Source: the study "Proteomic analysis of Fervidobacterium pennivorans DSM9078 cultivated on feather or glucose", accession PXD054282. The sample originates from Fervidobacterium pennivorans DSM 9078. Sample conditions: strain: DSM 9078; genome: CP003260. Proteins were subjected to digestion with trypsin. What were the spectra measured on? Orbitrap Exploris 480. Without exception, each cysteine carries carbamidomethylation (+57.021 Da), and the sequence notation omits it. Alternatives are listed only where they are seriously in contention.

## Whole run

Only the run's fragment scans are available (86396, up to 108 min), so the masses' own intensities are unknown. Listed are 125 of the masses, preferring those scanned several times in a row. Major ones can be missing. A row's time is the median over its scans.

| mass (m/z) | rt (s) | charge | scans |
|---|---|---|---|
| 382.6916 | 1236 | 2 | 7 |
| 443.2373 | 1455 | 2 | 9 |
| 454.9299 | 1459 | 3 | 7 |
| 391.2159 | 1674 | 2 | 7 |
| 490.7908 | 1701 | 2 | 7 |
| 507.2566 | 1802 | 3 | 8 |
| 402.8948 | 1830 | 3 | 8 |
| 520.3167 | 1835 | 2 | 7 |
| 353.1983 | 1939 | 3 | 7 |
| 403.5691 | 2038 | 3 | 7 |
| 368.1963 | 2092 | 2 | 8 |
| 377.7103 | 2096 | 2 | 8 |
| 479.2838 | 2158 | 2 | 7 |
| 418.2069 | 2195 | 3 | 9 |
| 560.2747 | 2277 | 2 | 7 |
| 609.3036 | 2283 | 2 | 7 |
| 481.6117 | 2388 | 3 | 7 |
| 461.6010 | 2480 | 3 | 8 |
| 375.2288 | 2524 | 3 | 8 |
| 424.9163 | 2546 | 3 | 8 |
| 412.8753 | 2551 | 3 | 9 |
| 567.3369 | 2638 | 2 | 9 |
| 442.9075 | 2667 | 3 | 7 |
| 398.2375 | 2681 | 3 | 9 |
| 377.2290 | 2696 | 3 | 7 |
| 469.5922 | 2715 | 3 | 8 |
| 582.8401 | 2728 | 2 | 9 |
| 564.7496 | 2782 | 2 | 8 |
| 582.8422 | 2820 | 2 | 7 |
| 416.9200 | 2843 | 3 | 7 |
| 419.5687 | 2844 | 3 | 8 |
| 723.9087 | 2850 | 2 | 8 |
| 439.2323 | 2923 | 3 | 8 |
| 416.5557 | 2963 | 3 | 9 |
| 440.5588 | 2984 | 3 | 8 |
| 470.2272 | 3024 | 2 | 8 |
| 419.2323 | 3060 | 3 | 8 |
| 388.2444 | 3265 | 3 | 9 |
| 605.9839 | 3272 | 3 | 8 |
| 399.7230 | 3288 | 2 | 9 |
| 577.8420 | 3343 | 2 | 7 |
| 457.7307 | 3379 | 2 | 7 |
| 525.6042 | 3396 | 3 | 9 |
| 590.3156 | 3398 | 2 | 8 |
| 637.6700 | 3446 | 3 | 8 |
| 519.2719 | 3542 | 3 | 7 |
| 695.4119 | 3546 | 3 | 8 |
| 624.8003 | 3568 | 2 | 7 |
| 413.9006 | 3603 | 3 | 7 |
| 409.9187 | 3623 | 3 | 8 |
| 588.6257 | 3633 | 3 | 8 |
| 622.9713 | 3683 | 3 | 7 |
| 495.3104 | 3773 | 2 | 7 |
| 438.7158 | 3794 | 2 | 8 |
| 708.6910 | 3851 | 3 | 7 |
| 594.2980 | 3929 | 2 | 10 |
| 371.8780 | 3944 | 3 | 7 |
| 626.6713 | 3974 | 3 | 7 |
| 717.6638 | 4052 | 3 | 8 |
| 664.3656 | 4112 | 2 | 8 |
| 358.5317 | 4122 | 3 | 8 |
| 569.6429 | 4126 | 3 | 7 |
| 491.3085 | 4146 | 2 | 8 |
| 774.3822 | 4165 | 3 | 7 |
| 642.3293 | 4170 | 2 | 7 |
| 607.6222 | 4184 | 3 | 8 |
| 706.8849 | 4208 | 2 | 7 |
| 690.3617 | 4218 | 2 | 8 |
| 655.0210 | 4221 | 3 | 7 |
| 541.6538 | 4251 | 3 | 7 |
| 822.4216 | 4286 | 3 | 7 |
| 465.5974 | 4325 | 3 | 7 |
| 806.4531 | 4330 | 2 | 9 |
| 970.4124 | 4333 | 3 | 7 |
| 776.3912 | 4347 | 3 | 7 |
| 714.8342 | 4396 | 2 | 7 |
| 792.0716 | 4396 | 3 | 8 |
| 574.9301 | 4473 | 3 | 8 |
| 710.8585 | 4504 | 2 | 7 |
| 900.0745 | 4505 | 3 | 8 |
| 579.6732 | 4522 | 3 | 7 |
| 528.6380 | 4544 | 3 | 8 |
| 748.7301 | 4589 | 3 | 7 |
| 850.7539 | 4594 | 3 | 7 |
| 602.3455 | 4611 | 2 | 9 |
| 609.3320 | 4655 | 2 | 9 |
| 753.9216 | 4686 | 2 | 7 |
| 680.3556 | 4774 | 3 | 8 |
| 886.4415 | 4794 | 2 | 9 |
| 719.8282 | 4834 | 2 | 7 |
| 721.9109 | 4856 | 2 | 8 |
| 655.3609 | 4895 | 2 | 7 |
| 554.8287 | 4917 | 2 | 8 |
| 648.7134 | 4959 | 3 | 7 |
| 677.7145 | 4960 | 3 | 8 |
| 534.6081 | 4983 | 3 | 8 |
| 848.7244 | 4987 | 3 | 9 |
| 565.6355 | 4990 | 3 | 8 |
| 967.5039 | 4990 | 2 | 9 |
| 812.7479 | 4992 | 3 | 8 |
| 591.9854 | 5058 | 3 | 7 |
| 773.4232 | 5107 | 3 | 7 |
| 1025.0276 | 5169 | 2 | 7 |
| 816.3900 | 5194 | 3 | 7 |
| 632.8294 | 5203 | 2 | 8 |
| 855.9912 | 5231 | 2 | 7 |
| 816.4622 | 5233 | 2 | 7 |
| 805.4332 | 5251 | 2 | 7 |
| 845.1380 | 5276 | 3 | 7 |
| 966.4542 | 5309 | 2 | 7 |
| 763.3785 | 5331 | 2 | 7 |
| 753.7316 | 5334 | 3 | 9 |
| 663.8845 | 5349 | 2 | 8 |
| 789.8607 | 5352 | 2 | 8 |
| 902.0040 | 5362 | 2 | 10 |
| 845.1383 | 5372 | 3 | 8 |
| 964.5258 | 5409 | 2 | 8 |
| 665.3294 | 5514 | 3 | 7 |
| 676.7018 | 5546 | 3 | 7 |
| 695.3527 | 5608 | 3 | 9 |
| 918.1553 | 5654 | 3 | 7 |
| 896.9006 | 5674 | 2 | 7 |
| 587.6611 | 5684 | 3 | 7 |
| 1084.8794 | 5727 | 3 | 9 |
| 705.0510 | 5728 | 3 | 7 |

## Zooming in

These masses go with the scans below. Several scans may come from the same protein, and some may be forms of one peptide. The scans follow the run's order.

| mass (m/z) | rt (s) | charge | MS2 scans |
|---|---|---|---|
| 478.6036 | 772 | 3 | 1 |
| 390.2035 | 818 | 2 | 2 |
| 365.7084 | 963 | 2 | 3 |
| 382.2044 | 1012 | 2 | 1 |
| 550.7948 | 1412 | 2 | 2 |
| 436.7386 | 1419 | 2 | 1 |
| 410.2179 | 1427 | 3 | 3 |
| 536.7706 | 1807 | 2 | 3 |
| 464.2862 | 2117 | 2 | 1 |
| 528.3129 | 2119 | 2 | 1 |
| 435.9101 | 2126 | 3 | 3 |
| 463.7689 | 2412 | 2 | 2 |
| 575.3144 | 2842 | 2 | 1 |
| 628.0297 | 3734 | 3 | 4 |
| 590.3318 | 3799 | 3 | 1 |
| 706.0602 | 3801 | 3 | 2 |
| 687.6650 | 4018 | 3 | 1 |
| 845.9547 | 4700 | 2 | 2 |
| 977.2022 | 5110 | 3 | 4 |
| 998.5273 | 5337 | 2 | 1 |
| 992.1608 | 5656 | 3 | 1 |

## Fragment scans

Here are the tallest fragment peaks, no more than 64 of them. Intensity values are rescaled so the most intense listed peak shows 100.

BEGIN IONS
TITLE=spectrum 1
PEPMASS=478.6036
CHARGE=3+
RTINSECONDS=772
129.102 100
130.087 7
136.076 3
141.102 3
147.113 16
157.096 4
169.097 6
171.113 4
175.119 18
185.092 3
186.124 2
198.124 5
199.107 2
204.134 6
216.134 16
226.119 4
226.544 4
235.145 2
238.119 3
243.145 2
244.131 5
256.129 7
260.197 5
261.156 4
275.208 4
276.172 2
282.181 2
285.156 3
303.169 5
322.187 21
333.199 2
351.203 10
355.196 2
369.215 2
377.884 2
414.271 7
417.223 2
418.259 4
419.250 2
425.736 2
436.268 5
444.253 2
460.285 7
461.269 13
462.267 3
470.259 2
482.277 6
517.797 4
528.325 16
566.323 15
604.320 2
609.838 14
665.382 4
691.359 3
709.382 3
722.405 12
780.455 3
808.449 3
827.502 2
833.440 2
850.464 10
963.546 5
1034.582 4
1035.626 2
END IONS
Ranked matches:
#1 SKSPALQGHPQKR, 99%
Ions assigned:
y1: 175.119
b2-H2O: 198.124
b2-NH3: 199.107
b2: 216.134
internal SPA-H2O: 238.119
internal SPA: 256.129
internal PAL: 282.181
b3-H2O: 285.156
b3: 303.169
y5 2+: 333.199
internal SPAL: 369.215
y10 3+: 377.884
y7-NH3 2+: 417.223
y7 2+: 425.736
y8 2+: 482.277
y9 2+: 517.797
y4: 528.325
y10 2+: 566.323
internal PALQGH: 604.320
y11 2+: 609.838
y5: 665.382
y6: 722.405
y7-NH3: 833.440
y7: 850.464
y8: 963.546
y9: 1034.582

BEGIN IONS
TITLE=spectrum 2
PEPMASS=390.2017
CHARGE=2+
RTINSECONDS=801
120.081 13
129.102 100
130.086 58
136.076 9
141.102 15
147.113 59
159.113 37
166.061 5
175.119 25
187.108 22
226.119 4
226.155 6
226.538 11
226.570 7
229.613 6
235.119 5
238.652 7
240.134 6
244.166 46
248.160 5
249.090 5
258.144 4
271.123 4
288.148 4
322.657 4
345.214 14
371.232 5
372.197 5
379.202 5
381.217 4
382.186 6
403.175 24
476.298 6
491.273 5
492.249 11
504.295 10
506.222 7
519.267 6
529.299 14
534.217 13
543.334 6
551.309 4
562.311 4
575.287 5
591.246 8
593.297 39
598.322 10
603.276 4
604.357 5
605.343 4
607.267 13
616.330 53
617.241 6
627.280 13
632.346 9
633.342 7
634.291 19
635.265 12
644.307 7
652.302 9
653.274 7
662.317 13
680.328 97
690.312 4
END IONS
Ranked matches:
#1 VSTM(ox)TPK, 99%
Ions assigned:
y1-H2O: 129.102
y1-NH3: 130.086
y1: 147.113
a2: 159.113
b2: 187.108
y2-H2O: 226.155
y2: 244.166
internal TM(ox): 249.090
y5-H2O 2+: 288.148
y3: 345.214
y4: 492.249
y5-CH4SO: 529.299
y5-H2O: 575.287
y5: 593.297
y6-CH4SO: 616.330
y6-H2O: 662.317
y6: 680.328

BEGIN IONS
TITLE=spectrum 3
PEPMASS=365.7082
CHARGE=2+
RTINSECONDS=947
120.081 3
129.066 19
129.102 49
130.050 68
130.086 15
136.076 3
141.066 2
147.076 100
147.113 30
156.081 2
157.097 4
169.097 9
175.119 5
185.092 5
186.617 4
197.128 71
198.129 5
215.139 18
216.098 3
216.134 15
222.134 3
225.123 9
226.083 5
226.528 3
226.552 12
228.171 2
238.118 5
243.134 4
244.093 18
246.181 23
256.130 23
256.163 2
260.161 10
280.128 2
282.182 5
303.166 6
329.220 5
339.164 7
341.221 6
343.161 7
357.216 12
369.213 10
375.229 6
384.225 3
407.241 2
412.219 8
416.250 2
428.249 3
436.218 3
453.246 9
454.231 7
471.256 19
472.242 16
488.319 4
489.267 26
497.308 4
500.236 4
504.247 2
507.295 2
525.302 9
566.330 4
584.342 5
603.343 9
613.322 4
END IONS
Relative to scan 1, the neutral mass is about 703.39 Da lighter. The peaks in common include that scan's b2 and b3. Moved by the same mass: that scan's y7 to 147.076 (y1 here), y8 to 260.161 (y2 here).
Ranked matches:
#1 SKSPALQ, 85%
Ions assigned:
y1-H2O: 129.066
y1-NH3: 130.050
y1: 147.076
b2: 216.134
internal SPA-H2O: 238.118
y2-NH3: 243.134
internal SPA: 256.130
y2: 260.161
internal PAL: 282.182
b3: 303.166
internal SPAL: 369.213
internal KSPA: 384.225
y4: 428.249
b5-H2O: 453.246
b5-NH3: 454.231
b5: 471.256
b6-H2O: 566.330
b6: 584.342

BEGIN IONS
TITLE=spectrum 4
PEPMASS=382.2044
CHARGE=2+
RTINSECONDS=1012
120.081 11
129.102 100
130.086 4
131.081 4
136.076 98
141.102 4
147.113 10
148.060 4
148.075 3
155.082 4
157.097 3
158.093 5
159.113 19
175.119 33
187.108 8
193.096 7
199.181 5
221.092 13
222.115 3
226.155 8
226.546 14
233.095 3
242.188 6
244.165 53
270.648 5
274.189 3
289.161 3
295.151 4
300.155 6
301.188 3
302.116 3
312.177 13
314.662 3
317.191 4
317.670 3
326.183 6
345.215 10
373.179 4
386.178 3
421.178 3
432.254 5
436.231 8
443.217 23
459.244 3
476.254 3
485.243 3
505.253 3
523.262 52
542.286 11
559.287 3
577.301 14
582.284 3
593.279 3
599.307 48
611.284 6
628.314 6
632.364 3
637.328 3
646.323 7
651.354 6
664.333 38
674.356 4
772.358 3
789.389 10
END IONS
Relative to scan 2, the neutral mass is about 15.99 Da lighter. Shared peaks include scan 2's b2, y1, y2 and y3. Shifted by that mass: that scan's y4 to 476.254, y5 to 577.301, y6 to 664.333.
Ranked matches:
#1 VSTMTPK, 99%
Ions assigned:
y1-H2O: 129.102
y1-NH3: 130.086
y1: 147.113
a2: 159.113
b2: 187.108
y2-H2O: 226.155
y2: 244.165
y3: 345.215
internal STMT: 421.178
y4: 476.254
y5-H2O: 559.287
y5: 577.301
y6-H2O: 646.323
y6: 664.333

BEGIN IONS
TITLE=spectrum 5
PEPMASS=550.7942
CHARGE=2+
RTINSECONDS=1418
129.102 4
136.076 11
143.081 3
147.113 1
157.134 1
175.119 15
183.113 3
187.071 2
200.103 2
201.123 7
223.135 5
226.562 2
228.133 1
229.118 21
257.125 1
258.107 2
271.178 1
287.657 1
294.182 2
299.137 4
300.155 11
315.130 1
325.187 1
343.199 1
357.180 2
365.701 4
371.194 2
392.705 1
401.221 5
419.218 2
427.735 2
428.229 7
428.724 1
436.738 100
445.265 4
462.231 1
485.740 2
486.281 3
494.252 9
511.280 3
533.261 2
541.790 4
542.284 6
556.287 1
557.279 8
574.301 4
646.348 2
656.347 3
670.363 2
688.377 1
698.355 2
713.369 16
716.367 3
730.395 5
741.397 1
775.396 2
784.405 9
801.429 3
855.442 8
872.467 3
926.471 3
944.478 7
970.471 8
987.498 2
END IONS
Ranked matches:
#1 LDAAGVENRR, 99%
Ions assigned:
internal AA: 143.081
y1: 175.119
internal DA: 187.071
internal AAG: 200.103
a2: 201.123
internal AGV: 228.133
b2: 229.118
internal DAA: 258.107
b3: 300.155
internal DAAG: 315.130
a4: 343.199
y6 2+: 365.701
b4: 371.194
y7-NH3 2+: 392.705
y7 2+: 401.221
y8-H2O 2+: 427.735
y8 2+: 436.738
y3: 445.265
y9-NH3 2+: 485.740
y9 2+: 494.252
p-H2O 2+: 541.790
p-NH3 2+: 542.284
y4-NH3: 557.279
y4: 574.301
y5-NH3: 656.347
y6-NH3: 713.369
y6: 730.395
y7-NH3: 784.405
y7: 801.429
y8-NH3: 855.442
y8: 872.467
b9: 926.471
y9-NH3: 970.471
y9: 987.498

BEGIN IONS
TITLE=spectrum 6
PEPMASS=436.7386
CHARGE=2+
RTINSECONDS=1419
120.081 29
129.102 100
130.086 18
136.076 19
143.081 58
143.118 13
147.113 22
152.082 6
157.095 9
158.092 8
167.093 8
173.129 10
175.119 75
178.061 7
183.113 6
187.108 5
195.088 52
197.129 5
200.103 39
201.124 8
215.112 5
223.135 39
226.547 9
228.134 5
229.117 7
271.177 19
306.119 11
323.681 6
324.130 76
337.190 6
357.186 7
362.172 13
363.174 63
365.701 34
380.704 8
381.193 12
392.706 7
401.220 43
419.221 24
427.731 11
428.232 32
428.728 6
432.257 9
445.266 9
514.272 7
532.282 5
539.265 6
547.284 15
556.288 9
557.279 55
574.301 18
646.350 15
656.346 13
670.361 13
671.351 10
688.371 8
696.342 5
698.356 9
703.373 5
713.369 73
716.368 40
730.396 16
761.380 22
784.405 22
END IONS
Compared with scan 5, this peptide measures about 228.11 Da lighter. The peaks in common include scan 5's y1, y3, y4, y6, y6 2+ and y7 2+. Shifted by that mass: that scan's b4 to 143.081 (b2 here), b9 to 698.356 (b7 here).
Ranked matches:
#1 AAGVENRR, 99%
Ions assigned:
internal GV-CO: 129.102
b2: 143.081
internal GV: 157.095
y1-NH3: 158.092
y1: 175.119
b3: 200.103
internal VE-CO: 201.124
internal AGV: 228.134
internal VE: 229.117
y5 2+: 337.190
y6-NH3 2+: 357.186
y6 2+: 365.701
y7-NH3 2+: 392.706
y7 2+: 401.220
p-H2O 2+: 427.731
y3: 445.266
y4-NH3: 557.279
y4: 574.301
y5-NH3: 656.346
a7: 670.361
b7: 698.356
y6-NH3: 713.369
y6: 730.396
y7-NH3: 784.405

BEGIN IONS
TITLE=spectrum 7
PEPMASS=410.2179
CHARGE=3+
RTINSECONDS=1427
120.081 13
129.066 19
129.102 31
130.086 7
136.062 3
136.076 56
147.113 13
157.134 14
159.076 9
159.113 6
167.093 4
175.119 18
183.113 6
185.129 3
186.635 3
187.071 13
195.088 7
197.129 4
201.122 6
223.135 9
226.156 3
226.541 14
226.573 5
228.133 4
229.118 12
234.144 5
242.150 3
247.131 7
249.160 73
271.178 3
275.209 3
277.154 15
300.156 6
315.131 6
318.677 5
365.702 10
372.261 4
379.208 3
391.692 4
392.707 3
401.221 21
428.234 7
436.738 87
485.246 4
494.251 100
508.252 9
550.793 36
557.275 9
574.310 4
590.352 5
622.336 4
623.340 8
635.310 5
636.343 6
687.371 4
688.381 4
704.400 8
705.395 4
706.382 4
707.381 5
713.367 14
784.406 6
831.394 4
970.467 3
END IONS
Relative to scan 5, the neutral mass is about 128.06 Da heavier. Recurring here: scan 5's y1, y4, y6 2+, y7 2+, y8 2+ and y9 2+.
Ranked matches:
#1 GALDAAGVENRR, 99%
Ions assigned:
b2: 129.066
internal AL-CO: 157.134
internal DA-CO: 159.076
y1: 175.119
internal AL: 185.129
internal DA: 187.071
internal LD-CO: 201.122
y3 2+: 223.135
internal AGV: 228.133
internal LD: 229.118
b3: 242.150
internal ALD: 300.156
internal DAAG: 315.131
y6 2+: 365.702
y7-NH3 2+: 392.707
y7 2+: 401.221
y3-NH3: 428.234
y8 2+: 436.738
y9-H2O 2+: 485.246
y9 2+: 494.251
y10 2+: 550.793
y4-NH3: 557.275
y4: 574.310
y6-NH3: 713.367
y7-NH3: 784.406
y9-NH3: 970.467

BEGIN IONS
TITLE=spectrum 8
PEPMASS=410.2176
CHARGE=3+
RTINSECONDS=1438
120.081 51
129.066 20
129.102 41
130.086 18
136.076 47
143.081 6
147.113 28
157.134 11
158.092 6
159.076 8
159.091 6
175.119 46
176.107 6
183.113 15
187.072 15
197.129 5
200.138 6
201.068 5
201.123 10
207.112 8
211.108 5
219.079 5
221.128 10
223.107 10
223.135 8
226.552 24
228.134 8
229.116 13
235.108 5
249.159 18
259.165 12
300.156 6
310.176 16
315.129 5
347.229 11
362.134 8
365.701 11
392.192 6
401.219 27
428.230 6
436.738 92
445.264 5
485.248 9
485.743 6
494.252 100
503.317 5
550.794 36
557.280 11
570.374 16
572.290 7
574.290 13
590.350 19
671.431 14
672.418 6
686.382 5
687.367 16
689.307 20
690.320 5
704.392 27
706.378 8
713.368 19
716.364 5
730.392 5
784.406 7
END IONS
Same precursor as scan 7 and at about the same time. The peaks in common include scan 7's b2, y1, y3 2+, y6 2+, y7 2+, y8 2+, y9 2+ and y10 2+.
Ranked matches:
#1 GALDAAGVENRR, 99%
Ions assigned:
b2: 129.066
internal AA: 143.081
y1-NH3: 158.092
internal DA-CO: 159.076
y1: 175.119
internal DA: 187.072
y3 2+: 223.135
internal ALD: 300.156
internal DAAG: 315.129
y6 2+: 365.701
y7 2+: 401.219
y8 2+: 436.738
y3: 445.264
y9-H2O 2+: 485.248
y9-NH3 2+: 485.743
y9 2+: 494.252
y10 2+: 550.794
y4-NH3: 557.280
y6-NH3: 713.368
y6: 730.392
y7-NH3: 784.406
Another precursor seems to contribute: INSGVSIK, charge 2, m/z 409.24; its peaks: y1 147.113, b2 228.134, y3 347.229, y5 503.317, y6 590.350, y7 704.392

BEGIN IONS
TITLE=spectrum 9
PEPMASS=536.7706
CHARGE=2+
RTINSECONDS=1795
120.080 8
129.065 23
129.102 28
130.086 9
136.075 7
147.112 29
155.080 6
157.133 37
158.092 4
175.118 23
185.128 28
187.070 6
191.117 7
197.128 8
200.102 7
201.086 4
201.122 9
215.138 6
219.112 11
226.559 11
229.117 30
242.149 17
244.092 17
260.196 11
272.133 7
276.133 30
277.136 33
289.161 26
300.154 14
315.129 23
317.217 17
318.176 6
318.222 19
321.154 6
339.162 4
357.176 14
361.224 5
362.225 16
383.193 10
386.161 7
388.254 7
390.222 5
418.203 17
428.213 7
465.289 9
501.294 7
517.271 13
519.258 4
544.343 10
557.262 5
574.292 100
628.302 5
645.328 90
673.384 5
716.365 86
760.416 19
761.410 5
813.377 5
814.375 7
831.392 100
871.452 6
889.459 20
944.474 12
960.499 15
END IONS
Relative to scan 8, this peptide measures about 156.10 Da lighter. The peaks in common include scan 8's b2 and y1. Moved by the same mass: scan 8's y3 to 289.161 (y2 here), y6 to 574.292 (y5 here).
Ranked matches:
#1 GALDAAGVENR, 99%
Ions assigned:
b2: 129.065
y1-NH3: 158.092
y1: 175.118
internal DA: 187.070
internal AAG: 200.102
internal LD-CO: 201.122
internal LD: 229.117
b3: 242.149
internal EN: 244.092
y2-NH3: 272.133
y2: 289.161
internal ALD: 300.154
internal DAAG: 315.129
b4-H2O: 339.162
b4: 357.176
y3: 418.203
b5: 428.213
y4: 517.271
y5-NH3: 557.262
y5: 574.292
y6-NH3: 628.302
y6: 645.328
y7: 716.365
y8-H2O: 813.377
y8: 831.392
y9: 944.474
Another precursor seems to contribute: LAESEGVQIK, charge 2, m/z 537.29; its peaks: y1 147.112, b2 185.128, y2 260.196, y3 388.254, y5 544.343, y6 673.384, y7 760.416, y8 889.459, y9 960.499

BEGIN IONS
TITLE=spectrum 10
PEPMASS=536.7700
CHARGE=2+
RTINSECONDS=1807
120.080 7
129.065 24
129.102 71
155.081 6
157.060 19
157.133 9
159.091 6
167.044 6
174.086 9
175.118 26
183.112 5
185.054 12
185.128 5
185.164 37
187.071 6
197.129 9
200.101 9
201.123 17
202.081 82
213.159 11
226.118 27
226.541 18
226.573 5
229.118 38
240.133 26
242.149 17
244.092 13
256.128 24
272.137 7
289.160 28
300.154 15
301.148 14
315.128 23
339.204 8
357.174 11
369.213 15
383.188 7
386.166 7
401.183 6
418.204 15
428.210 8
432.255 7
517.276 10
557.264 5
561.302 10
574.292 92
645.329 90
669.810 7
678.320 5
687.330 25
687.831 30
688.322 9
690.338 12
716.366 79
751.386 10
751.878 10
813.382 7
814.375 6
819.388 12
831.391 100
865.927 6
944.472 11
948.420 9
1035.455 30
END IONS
Same precursor as scan 9 and at about the same time. Shared peaks include that scan's y2, y3, y4, y5, y6, y7, y8 and y9.
Ranked matches:
#1 GALDAAGVENR, 99%
Ions assigned:
b2: 129.065
internal AL-CO: 157.133
y1: 175.118
internal AL: 185.128
internal DA: 187.071
internal AAG: 200.101
internal LD-CO: 201.123
internal LD: 229.118
b3: 242.149
internal EN: 244.092
y2-NH3: 272.137
y2: 289.160
internal ALD: 300.154
internal DAAG: 315.128
b4: 357.174
y3: 418.204
b5: 428.210
y4: 517.276
y5-NH3: 557.264
y5: 574.292
y6: 645.329
y7: 716.366
y8-H2O: 813.382
y8: 831.391
y9: 944.472

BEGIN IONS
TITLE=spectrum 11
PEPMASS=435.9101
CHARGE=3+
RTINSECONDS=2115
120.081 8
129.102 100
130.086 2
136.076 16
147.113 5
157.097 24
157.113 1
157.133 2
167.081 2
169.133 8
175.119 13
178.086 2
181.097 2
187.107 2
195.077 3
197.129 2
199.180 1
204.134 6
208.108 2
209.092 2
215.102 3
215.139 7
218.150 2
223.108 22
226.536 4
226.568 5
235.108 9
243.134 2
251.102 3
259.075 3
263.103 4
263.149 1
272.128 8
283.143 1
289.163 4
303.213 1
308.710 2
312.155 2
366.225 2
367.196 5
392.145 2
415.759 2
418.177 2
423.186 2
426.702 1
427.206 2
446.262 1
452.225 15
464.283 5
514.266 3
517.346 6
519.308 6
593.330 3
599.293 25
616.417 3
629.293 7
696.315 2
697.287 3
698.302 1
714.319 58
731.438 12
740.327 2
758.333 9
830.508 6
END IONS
Ranked matches:
#1 SYQPVDVTIKR, 99%
Ions assigned:
imm(Y): 136.076
y1: 175.119
a2: 223.108
b2: 251.102
y2: 303.213
y5 2+: 308.710
internal PVD: 312.155
y6 2+: 366.225
y7 2+: 415.759
y8 2+: 464.283
y4: 517.346
y9-H2O 2+: 519.308
y5: 616.417
y6: 731.438
y7: 830.508

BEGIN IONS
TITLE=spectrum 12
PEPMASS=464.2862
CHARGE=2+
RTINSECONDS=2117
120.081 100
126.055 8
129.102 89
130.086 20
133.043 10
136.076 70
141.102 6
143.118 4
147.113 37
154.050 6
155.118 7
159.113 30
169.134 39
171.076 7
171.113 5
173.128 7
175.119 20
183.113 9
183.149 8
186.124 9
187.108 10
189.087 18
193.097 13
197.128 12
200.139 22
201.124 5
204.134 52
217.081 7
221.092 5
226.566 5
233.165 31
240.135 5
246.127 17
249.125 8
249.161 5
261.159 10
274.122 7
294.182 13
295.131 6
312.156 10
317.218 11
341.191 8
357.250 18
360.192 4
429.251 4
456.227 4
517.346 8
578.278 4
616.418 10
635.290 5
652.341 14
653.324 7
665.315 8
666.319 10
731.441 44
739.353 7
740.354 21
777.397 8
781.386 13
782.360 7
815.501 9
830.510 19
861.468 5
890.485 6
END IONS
Against scan 11, this peptide measures about 378.15 Da lighter. The peaks in common include that scan's y1, y4, y5, y6 and y7.
Ranked matches:
#1 PVDVTIKR, 98%
Ions assigned:
a2: 169.134
y1: 175.119
b2: 197.128
b3: 312.156
y4: 517.346
y5: 616.418
y6: 731.441
y7: 830.510

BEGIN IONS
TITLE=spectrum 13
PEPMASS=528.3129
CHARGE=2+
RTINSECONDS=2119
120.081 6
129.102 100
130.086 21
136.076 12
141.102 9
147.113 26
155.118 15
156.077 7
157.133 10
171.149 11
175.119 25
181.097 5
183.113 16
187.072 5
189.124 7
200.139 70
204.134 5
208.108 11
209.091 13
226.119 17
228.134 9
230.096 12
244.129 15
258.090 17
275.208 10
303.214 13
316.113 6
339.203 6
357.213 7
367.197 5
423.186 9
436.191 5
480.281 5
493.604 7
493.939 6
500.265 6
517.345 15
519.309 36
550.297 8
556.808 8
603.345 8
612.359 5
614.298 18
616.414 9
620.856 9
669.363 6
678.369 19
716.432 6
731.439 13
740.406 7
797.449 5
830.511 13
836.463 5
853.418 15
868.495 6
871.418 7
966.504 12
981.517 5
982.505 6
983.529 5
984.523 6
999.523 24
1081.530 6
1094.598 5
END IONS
Against scan 12, the neutral mass is about 128.05 Da heavier. Shared peaks include that scan's y1, y4, y5, y6 and y7.
Ranked matches:
#1 QPVDVTIKR, 99%
Ions assigned:
y1: 175.119
b2-H2O: 208.108
b2-NH3: 209.091
b2: 226.119
y2: 303.214
b4-NH3: 423.186
y4: 517.345
p-H2O 2+: 519.309
y5: 616.414
y6: 731.439
y7: 830.511

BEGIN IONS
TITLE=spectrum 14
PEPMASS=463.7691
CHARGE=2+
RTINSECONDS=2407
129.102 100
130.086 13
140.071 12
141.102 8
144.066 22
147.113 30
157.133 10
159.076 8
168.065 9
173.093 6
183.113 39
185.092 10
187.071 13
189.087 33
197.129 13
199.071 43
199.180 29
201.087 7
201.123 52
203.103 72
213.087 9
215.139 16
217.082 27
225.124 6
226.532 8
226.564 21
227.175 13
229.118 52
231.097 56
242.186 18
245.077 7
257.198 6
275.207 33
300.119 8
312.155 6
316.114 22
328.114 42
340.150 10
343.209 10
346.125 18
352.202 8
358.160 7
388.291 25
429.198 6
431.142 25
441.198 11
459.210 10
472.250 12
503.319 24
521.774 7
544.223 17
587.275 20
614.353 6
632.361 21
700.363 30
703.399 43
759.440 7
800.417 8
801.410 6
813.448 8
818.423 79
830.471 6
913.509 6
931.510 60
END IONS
Ranked matches:
#1 ILIDEPAR, 85%
Ions assigned:
a2: 199.180
b2: 227.175
y3: 343.209
y4: 472.250
y5: 587.275
y6: 700.363
y7: 813.448

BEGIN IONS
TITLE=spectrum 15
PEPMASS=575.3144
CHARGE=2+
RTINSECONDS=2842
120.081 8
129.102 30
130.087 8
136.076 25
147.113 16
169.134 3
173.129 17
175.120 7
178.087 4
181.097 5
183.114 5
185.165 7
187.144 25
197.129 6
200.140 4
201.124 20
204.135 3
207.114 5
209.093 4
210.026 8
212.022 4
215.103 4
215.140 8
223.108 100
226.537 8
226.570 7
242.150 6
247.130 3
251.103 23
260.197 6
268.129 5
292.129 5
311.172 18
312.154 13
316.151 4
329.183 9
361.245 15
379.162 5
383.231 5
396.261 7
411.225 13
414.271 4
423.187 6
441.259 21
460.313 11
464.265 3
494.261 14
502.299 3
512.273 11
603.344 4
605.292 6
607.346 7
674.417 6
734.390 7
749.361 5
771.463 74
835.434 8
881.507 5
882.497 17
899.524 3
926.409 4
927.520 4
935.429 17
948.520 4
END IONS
Against scan 11, the neutral mass is about 156.09 Da lighter. Recurring here: scan 11's b2. Moved by the same mass: that scan's y2 to 147.113 (y1 here), y4 to 361.245 (y3 here), y5 to 460.313 (y4 here), y7 to 674.417 (y6 here).
Ranked matches:
#1 SYQPVDVTIK, 90%
Ions assigned:
y1-H2O: 129.102
y1-NH3: 130.087
imm(Y): 136.076
y1: 147.113
internal PV-CO: 169.134
internal TI-CO: 187.144
internal PV: 197.129
internal VD: 215.103
internal TI: 215.140
a2: 223.108
b2: 251.103
y2: 260.197
internal YQ: 292.129
internal PVD: 312.154
internal DVT: 316.151
y3: 361.245
b3: 379.162
internal PVDV: 411.225
y8-H2O 2+: 441.259
y4: 460.313
internal PVDVT: 512.273
y6: 674.417
y7: 771.463
y8-H2O: 881.507
y8-NH3: 882.497
y8: 899.524
Another precursor seems to contribute: VTITMTAGAVGK, charge 2, m/z 574.82; its peaks: b2 201.124, y2 204.135, y6 502.299, y7 603.344, y8 734.390, y9 835.434, y10 948.520

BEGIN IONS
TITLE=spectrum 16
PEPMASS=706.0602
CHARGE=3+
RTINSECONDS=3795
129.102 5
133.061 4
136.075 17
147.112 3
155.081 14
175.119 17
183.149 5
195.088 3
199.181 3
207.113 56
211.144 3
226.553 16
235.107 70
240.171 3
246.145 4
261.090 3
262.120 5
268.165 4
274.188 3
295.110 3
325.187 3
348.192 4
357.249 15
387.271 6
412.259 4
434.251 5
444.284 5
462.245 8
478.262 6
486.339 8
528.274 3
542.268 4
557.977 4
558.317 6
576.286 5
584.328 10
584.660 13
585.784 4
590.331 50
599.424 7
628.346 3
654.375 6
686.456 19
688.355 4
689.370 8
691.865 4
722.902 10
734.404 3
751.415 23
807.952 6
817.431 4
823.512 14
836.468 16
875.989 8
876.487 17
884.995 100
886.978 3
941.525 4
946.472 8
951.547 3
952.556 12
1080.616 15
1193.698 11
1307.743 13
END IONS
Ranked matches:
#1 AYIPGIGHNLQEHSIVLVR, 99%
Ions assigned:
imm(Y): 136.075
internal PG: 155.081
y1: 175.119
internal IP-CO: 183.149
internal GH: 195.088
a2: 207.113
internal IP: 211.144
b2: 235.107
internal IPG: 268.165
y2: 274.188
internal PGIG: 325.187
b3: 348.192
y3: 387.271
y7 2+: 412.259
b9 2+: 462.245
y4: 486.339
internal PGIGHN: 576.286
y16 3+: 590.331
y5: 599.424
y11 2+: 654.375
y6: 686.456
y12 2+: 722.902
y13 2+: 751.415
y14 2+: 807.952
y7: 823.512
y15 2+: 836.468
y16-H2O 2+: 875.989
y16-NH3 2+: 876.487
y16 2+: 884.995
y8: 952.556
y9: 1080.616
y10: 1193.698
y11: 1307.743

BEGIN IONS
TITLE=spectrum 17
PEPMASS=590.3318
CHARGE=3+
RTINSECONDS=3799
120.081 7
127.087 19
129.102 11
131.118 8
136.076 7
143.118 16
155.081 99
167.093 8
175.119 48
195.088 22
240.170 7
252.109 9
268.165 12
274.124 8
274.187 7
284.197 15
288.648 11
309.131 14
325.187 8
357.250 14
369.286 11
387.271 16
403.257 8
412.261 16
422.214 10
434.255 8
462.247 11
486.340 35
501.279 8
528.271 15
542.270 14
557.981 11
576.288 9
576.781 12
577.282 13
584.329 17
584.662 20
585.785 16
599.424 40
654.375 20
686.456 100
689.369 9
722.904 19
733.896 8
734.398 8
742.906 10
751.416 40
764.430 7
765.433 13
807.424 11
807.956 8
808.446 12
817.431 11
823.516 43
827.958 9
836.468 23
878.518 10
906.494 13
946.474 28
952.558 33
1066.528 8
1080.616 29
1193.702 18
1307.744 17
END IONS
Against scan 16, the neutral mass is about 347.19 Da lighter. Recurring here: that scan's y9, y10, y11, y11 2+, y12 2+, y13 2+, y14 2+ and y15 2+. Shifted by that mass, divided by the ion's charge: scan 16's b9 2+ to 288.648 (b6 2+ here).
Ranked matches:
#1 PGIGHNLQEHSIVLVR, 99%
Ions assigned:
a2: 127.087
b2: 155.081
internal GH-CO: 167.093
y1: 175.119
internal GH: 195.088
a3: 240.170
internal HN: 252.109
b3: 268.165
y2: 274.187
b6 2+: 288.648
internal GHN: 309.131
b4: 325.187
y3: 387.271
y7-H2O 2+: 403.257
y7 2+: 412.261
internal IGHN: 422.214
b5: 462.247
y4: 486.340
y13 3+: 501.279
b10 2+: 542.270
y15 3+: 557.981
b6: 576.288
b11-H2O 2+: 576.781
b11-H2O 2+ 13C: 577.282
p-H2O 3+: 584.329
p-NH3 3+: 584.662
b11 2+: 585.785
y5: 599.424
y11 2+: 654.375
y6: 686.456
b7: 689.369
y12 2+: 722.904
y13-NH3 2+: 742.906
y13 2+: 751.416
y14 2+: 807.956
b8: 817.431
y7: 823.516
y15-NH3 2+: 827.958
y15 2+: 836.468
b9: 946.474
y8: 952.558
y9: 1080.616
y10: 1193.702
y11: 1307.744

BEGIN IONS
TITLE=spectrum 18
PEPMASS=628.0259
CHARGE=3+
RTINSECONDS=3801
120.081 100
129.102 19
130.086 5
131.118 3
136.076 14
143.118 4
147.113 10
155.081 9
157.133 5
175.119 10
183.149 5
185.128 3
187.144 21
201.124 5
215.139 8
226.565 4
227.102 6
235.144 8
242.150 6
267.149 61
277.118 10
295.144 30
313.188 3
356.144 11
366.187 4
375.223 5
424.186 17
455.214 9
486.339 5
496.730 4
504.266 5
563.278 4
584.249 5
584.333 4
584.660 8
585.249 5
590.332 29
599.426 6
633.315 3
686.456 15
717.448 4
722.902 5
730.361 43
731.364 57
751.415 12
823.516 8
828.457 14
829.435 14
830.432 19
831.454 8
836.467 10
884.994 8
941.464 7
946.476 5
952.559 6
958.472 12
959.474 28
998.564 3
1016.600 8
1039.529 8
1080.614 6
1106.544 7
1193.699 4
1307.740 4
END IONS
Against scan 17, the neutral mass is about 113.08 Da heavier. Recurring here: that scan's y7, y8, y9, y10, y11, y12 2+, y13 2+ and y15 2+.
Ranked matches:
#1 IPGIGHNLQEHSIVLVR, 90%
Ions assigned:
y1: 175.119
a2: 183.149
y4: 486.339
y16 3+: 590.332
y5: 599.426
y6: 686.456
y12 2+: 722.902
y13 2+: 751.415
y7: 823.516
y15 2+: 836.467
y16 2+: 884.994
y8: 952.559
y9: 1080.614
y10: 1193.699
y11: 1307.740

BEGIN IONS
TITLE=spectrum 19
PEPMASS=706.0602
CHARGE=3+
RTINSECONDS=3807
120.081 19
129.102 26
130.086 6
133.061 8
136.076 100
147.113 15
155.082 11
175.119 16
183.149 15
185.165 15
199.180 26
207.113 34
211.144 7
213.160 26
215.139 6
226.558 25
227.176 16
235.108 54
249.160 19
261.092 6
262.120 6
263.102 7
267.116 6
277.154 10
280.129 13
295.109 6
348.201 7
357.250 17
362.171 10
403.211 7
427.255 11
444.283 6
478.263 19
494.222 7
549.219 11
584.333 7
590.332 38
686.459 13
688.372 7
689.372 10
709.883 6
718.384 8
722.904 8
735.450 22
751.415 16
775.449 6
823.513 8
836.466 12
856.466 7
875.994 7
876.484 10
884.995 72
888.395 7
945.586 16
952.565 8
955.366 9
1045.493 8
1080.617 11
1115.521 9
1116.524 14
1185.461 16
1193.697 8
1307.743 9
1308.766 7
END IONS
The same precursor as scan 16 and at about the same time. Recurring here: that scan's y9, y10, y11, y12 2+, y13 2+, y15 2+, y16 2+ and y16 3+.
Ranked matches:
#1 AYIPGIGHNLQEHSIVLVR, 99%
Ions assigned:
imm(Y): 136.076
internal PG: 155.082
y1: 175.119
internal IP-CO: 183.149
internal IV-CO: 185.165
a2: 207.113
internal IP: 211.144
internal IV: 213.160
b2: 235.108
internal YI-CO: 249.160
internal YI: 277.154
y16 3+: 590.332
y6: 686.459
y12 2+: 722.904
y13 2+: 751.415
y7: 823.513
y15 2+: 836.466
y16-H2O 2+: 875.994
y16-NH3 2+: 876.484
y16 2+: 884.995
y8: 952.565
y9: 1080.617
y10: 1193.697
y11: 1307.743

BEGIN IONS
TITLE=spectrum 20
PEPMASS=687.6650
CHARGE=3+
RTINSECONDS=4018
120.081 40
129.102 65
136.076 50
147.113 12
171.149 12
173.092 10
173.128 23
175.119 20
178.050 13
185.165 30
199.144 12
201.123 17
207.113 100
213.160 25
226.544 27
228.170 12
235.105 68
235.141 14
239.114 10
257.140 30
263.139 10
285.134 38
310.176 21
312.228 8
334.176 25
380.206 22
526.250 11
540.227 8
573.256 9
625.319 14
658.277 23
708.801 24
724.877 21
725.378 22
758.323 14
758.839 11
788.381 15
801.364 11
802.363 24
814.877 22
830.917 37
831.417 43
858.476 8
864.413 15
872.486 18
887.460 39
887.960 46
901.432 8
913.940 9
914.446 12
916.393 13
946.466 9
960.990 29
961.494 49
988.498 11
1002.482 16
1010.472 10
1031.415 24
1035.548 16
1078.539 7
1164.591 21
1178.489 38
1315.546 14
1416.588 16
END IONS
Ranked matches:
#1 SFVVIVTHFDDVECHTR, 99%
Ions assigned:
imm(F): 120.081
y1: 175.119
y3 2+: 207.113
b2: 235.105
internal VVI: 312.228
b3: 334.176
y4: 573.256
y10 2+: 658.277
y11 2+: 708.801
y6: 801.364
y13 2+: 814.877
y14 2+: 864.413
y15 2+: 913.940
y15 2+ 13C: 914.446
y7: 916.393
y8: 1031.415
y9: 1178.489
y10: 1315.546
y11: 1416.588

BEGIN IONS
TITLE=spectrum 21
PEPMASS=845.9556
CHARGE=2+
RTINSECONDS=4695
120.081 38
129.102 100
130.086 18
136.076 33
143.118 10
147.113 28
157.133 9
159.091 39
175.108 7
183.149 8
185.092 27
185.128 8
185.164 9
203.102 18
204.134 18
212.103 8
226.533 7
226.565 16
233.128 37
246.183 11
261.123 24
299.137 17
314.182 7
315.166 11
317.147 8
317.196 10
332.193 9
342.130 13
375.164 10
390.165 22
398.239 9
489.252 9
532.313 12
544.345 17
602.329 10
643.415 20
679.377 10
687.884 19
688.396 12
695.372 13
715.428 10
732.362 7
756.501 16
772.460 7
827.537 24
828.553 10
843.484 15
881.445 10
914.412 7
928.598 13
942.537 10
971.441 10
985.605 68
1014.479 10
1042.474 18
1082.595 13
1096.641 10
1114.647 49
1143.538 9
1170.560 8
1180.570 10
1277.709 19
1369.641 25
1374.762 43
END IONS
Ranked matches:
#1 TTNPYEGTAIVNALVK, 99%
Ions assigned:
y1-H2O: 129.102
y1-NH3: 130.086
imm(Y): 136.076
y1: 147.113
internal AI-CO: 157.133
a2: 175.108
b2-H2O: 185.092
internal AI: 185.128
b2: 203.102
internal NP: 212.103
internal PY-CO: 233.128
y2: 246.183
internal PY: 261.123
b3-H2O: 299.137
b3: 317.147
internal NPY: 375.164
internal PYE: 390.165
internal AIVN: 398.239
y5: 544.345
y6: 643.415
y13-NH3 2+: 679.377
y13 2+: 687.884
y7: 756.501
y8: 827.537
y10: 985.605
y11-H2O: 1096.641
y11: 1114.647
y12: 1277.709
y13: 1374.762

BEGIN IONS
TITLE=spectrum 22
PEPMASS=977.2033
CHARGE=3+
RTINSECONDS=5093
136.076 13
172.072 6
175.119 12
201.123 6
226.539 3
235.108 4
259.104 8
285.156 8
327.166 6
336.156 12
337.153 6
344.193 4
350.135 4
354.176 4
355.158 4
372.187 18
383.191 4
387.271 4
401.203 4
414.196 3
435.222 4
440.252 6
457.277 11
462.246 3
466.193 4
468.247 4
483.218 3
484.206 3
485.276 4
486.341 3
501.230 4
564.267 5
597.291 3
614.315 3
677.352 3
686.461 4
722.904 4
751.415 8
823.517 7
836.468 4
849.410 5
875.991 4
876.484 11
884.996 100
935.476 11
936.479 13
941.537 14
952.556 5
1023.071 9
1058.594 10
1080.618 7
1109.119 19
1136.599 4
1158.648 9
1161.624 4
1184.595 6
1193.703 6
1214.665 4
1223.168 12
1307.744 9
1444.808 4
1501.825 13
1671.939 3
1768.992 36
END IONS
Against scan 16, the neutral mass is about 813.43 Da heavier. Shared peaks include that scan's y8, y9, y10, y11, y12 2+, y13 2+, y15 2+ and y16 2+. Moved by the same mass: scan 16's b3 to 1161.624 (b11 here).
Ranked matches:
#1 LSNGIEVTAYIPGIGHNLQEHSIVLVR, 99%
Ions assigned:
imm(Y): 136.076
internal NG: 172.072
y1: 175.119
b2: 201.123
internal AY: 235.108
internal SNG: 259.104
internal NGI: 285.156
internal TAY: 336.156
a4: 344.193
b4-H2O: 354.176
b4-NH3: 355.158
b4: 372.187
y3: 387.271
internal EVTA: 401.203
internal NGIE: 414.196
internal VTAY: 435.222
a5: 457.277
internal PGIGH: 462.246
b5-NH3: 468.247
b5: 485.276
y4: 486.341
b6-NH3: 597.291
b6: 614.315
y6: 686.461
y12 2+: 722.904
y13 2+: 751.415
y7: 823.517
y15 2+: 836.468
y16-H2O 2+: 875.991
y16-NH3 2+: 876.484
y16 2+: 884.996
y17 2+: 941.537
y8: 952.556
y18 2+: 1023.071
y19 2+: 1058.594
y9: 1080.618
y20 2+: 1109.119
y21 2+: 1158.648
b11: 1161.624
y10: 1193.703
y22-NH3 2+: 1214.665
y22 2+: 1223.168
y11: 1307.744
y12: 1444.808
y13: 1501.825
y15: 1671.939
y16: 1768.992

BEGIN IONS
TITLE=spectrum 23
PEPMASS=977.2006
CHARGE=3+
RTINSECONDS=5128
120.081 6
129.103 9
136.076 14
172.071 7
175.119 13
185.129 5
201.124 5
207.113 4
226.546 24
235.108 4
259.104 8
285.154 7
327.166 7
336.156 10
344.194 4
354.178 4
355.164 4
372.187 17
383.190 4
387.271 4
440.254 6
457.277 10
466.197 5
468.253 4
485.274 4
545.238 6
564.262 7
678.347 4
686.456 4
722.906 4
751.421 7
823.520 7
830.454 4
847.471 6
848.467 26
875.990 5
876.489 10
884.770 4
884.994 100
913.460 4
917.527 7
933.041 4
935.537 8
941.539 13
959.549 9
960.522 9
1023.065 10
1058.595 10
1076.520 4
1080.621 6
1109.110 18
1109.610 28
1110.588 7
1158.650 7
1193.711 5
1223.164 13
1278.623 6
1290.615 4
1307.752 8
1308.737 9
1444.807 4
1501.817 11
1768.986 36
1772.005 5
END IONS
Same precursor as scan 22. Recurring here: scan 22's y16, y16 2+, y17 2+, y18 2+, y19 2+, y20 2+, y21 2+ and y22 2+.
Ranked matches:
#1 LSNGIEVTAYIPGIGHNLQEHSIVLVR, 99%
Ions assigned:
imm(Y): 136.076
internal NG: 172.071
y1: 175.119
b2: 201.124
internal AY-CO: 207.113
internal AY: 235.108
internal SNG: 259.104
internal NGI: 285.154
internal TAY: 336.156
a4: 344.194
b4-H2O: 354.178
b4-NH3: 355.164
b4: 372.187
y3: 387.271
a5: 457.277
b5-NH3: 468.253
b5: 485.274
y6: 686.456
y12 2+: 722.906
y13 2+: 751.421
y7: 823.520
y16-H2O 2+: 875.990
y16-NH3 2+: 876.489
y16 2+: 884.994
y17-NH3 2+: 933.041
y8-NH3: 935.537
y17 2+: 941.539
y18 2+: 1023.065
y19 2+: 1058.595
y9: 1080.621
y20 2+: 1109.110
y20 2+ 13C: 1109.610
y21 2+: 1158.650
y10: 1193.711
y22 2+: 1223.164
y11: 1307.752
y12: 1444.807
y13: 1501.817
y16: 1768.986

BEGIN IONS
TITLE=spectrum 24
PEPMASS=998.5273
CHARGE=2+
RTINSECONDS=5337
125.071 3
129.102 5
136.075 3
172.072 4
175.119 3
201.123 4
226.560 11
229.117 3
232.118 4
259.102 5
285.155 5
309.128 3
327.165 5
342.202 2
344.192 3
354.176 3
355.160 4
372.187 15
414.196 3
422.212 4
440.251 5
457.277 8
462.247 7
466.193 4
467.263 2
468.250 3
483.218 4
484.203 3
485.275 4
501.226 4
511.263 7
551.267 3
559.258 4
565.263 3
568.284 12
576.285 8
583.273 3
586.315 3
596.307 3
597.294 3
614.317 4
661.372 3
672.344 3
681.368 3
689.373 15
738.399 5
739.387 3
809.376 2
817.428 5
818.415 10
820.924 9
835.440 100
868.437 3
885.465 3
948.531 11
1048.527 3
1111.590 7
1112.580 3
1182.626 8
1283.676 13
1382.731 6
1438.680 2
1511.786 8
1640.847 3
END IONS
Relative to scan 23, this peptide measures about 933.54 Da lighter. The peaks in common include scan 23's b2, b4 and b5. Shifted by that mass: that scan's y12 to 511.263 (y4 here), y13 to 568.284 (y5 here), y16 to 835.440 (y8 here).
Ranked matches:
#1 LSNGIEVTAYIPGIGHNLQ, 99%
Ions assigned:
imm(Y): 136.075
internal NG: 172.072
b2: 201.123
internal EV: 229.117
internal SNG: 259.102
internal NGI: 285.155
internal GHN: 309.128
internal IEV: 342.202
a4: 344.192
b4-H2O: 354.176
b4-NH3: 355.160
b4: 372.187
internal NGIE: 414.196
internal IGHN: 422.212
a5: 457.277
internal PGIGH: 462.247
b5-H2O: 467.263
b5-NH3: 468.250
b5: 485.275
y4: 511.263
y5: 568.284
internal PGIGHN: 576.285
a6: 586.315
b6-H2O: 596.307
b6-NH3: 597.294
b6: 614.317
y6: 681.368
y7: 738.399
y8-NH3: 818.415
y8: 835.440
b9-NH3: 868.437
b9: 885.465
y9: 948.531
b10: 1048.527
y10: 1111.590
y11: 1182.626
y12: 1283.676
y13: 1382.731
y14: 1511.786

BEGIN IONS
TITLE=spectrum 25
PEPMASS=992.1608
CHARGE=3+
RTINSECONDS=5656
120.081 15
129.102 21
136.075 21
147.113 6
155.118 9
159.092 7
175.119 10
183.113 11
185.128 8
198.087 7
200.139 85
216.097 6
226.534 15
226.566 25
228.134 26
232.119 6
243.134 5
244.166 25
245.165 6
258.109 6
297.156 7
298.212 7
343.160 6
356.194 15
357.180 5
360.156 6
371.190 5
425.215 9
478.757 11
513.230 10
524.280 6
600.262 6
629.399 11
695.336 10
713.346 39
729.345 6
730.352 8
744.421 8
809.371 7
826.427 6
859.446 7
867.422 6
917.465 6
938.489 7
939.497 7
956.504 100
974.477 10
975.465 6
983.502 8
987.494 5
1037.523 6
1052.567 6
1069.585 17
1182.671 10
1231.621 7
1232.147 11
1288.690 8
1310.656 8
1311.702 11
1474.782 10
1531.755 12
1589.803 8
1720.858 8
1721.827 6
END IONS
Ranked matches:
#1 NIQSVNDIQELMDYELIPDDGKTVPK, 99%
Ions assigned:
y1-H2O: 129.102
imm(Y): 136.075
y1: 147.113
internal QS-H2O: 198.087
a2: 200.139
internal QS: 216.097
b2: 228.134
internal EL: 243.134
y2: 244.166
internal QE: 258.109
internal NDI: 343.160
b3: 356.194
internal LMD: 360.156
internal IQE: 371.190
b4-H2O: 425.215
y9 2+: 478.757
internal PDDGK: 513.230
b5-H2O: 524.280
y6: 629.399
y7: 744.421
y8: 859.446
b8-NH3: 867.422
y16 2+: 917.465
y9-H2O: 938.489
y9-H2O 13C: 939.497
y9: 956.504
y10-NH3: 1052.567
y10: 1069.585
y11: 1182.671
y12: 1311.702
y13: 1474.782
y14: 1589.803
y15: 1720.858

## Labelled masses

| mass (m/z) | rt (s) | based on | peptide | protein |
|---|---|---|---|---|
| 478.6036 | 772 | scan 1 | SKSPALQGHPQKR | rpsL |
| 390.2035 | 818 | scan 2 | VSTM(ox)TPK | rpsL |
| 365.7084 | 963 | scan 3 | SKSPALQ | rpsL |
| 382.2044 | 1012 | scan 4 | VSTMTPK | rpsL |
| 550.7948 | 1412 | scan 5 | LDAAGVENRR | rpsL |
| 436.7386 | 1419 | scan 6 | AAGVENRR | rpsL |
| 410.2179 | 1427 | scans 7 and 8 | GALDAAGVENRR | rpsL |
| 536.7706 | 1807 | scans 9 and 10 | GALDAAGVENR | rpsL |
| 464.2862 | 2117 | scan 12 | PVDVTIKR | Mismatch repair ATPase (MutS family) (H9UAY9) |
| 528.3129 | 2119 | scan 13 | QPVDVTIKR | Mismatch repair ATPase (MutS family) (H9UAY9) |
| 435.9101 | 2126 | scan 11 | SYQPVDVTIKR | Mismatch repair ATPase (MutS family) (H9UAY9) |
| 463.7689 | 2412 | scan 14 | ILIDEPAR | Mismatch repair ATPase (MutS family) (H9UAY9) |
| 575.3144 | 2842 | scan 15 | SYQPVDVTIK | Mismatch repair ATPase (MutS family) (H9UAY9) |
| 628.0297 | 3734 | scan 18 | IPGIGHNLQEHSIVLVR | rpsL |
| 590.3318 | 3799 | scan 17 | PGIGHNLQEHSIVLVR | rpsL |
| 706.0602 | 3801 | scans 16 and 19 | AYIPGIGHNLQEHSIVLVR | rpsL |
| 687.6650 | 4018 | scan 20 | SFVVIVTHFDDVECHTR | Mismatch repair ATPase (MutS family) (H9UAY9) |
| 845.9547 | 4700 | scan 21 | TTNPYEGTAIVNALVK | Mismatch repair ATPase (MutS family) (H9UAY9) |
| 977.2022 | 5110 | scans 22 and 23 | LSNGIEVTAYIPGIGHNLQEHSIVLVR | rpsL |
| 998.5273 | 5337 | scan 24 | LSNGIEVTAYIPGIGHNLQ | rpsL |
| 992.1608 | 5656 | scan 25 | NIQSVNDIQELMDYELIPDDGKTVPK | Mismatch repair ATPase (MutS family) (H9UAY9) |

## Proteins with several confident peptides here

- Scans 1, 2, 3, 4, 5, 6, 7, 8, 9, 10, 16, 17, 18, 19, 22, 23 and 24: 12 peptides of Small ribosomal subunit protein uS12 (rpsL, H9UDA2). These scans cover residues 19-31, 37-43, 57-83 and 100-111 of its 134 residues.
- Scans 11, 12, 13, 14, 15, 20, 21 and 25: 8 peptides of Mismatch repair ATPase (MutS family) (Ferpe_0544, H9UAY9). These scans cover residues 279-289, 373-396, 403-419 and 432-457 of its 488 residues.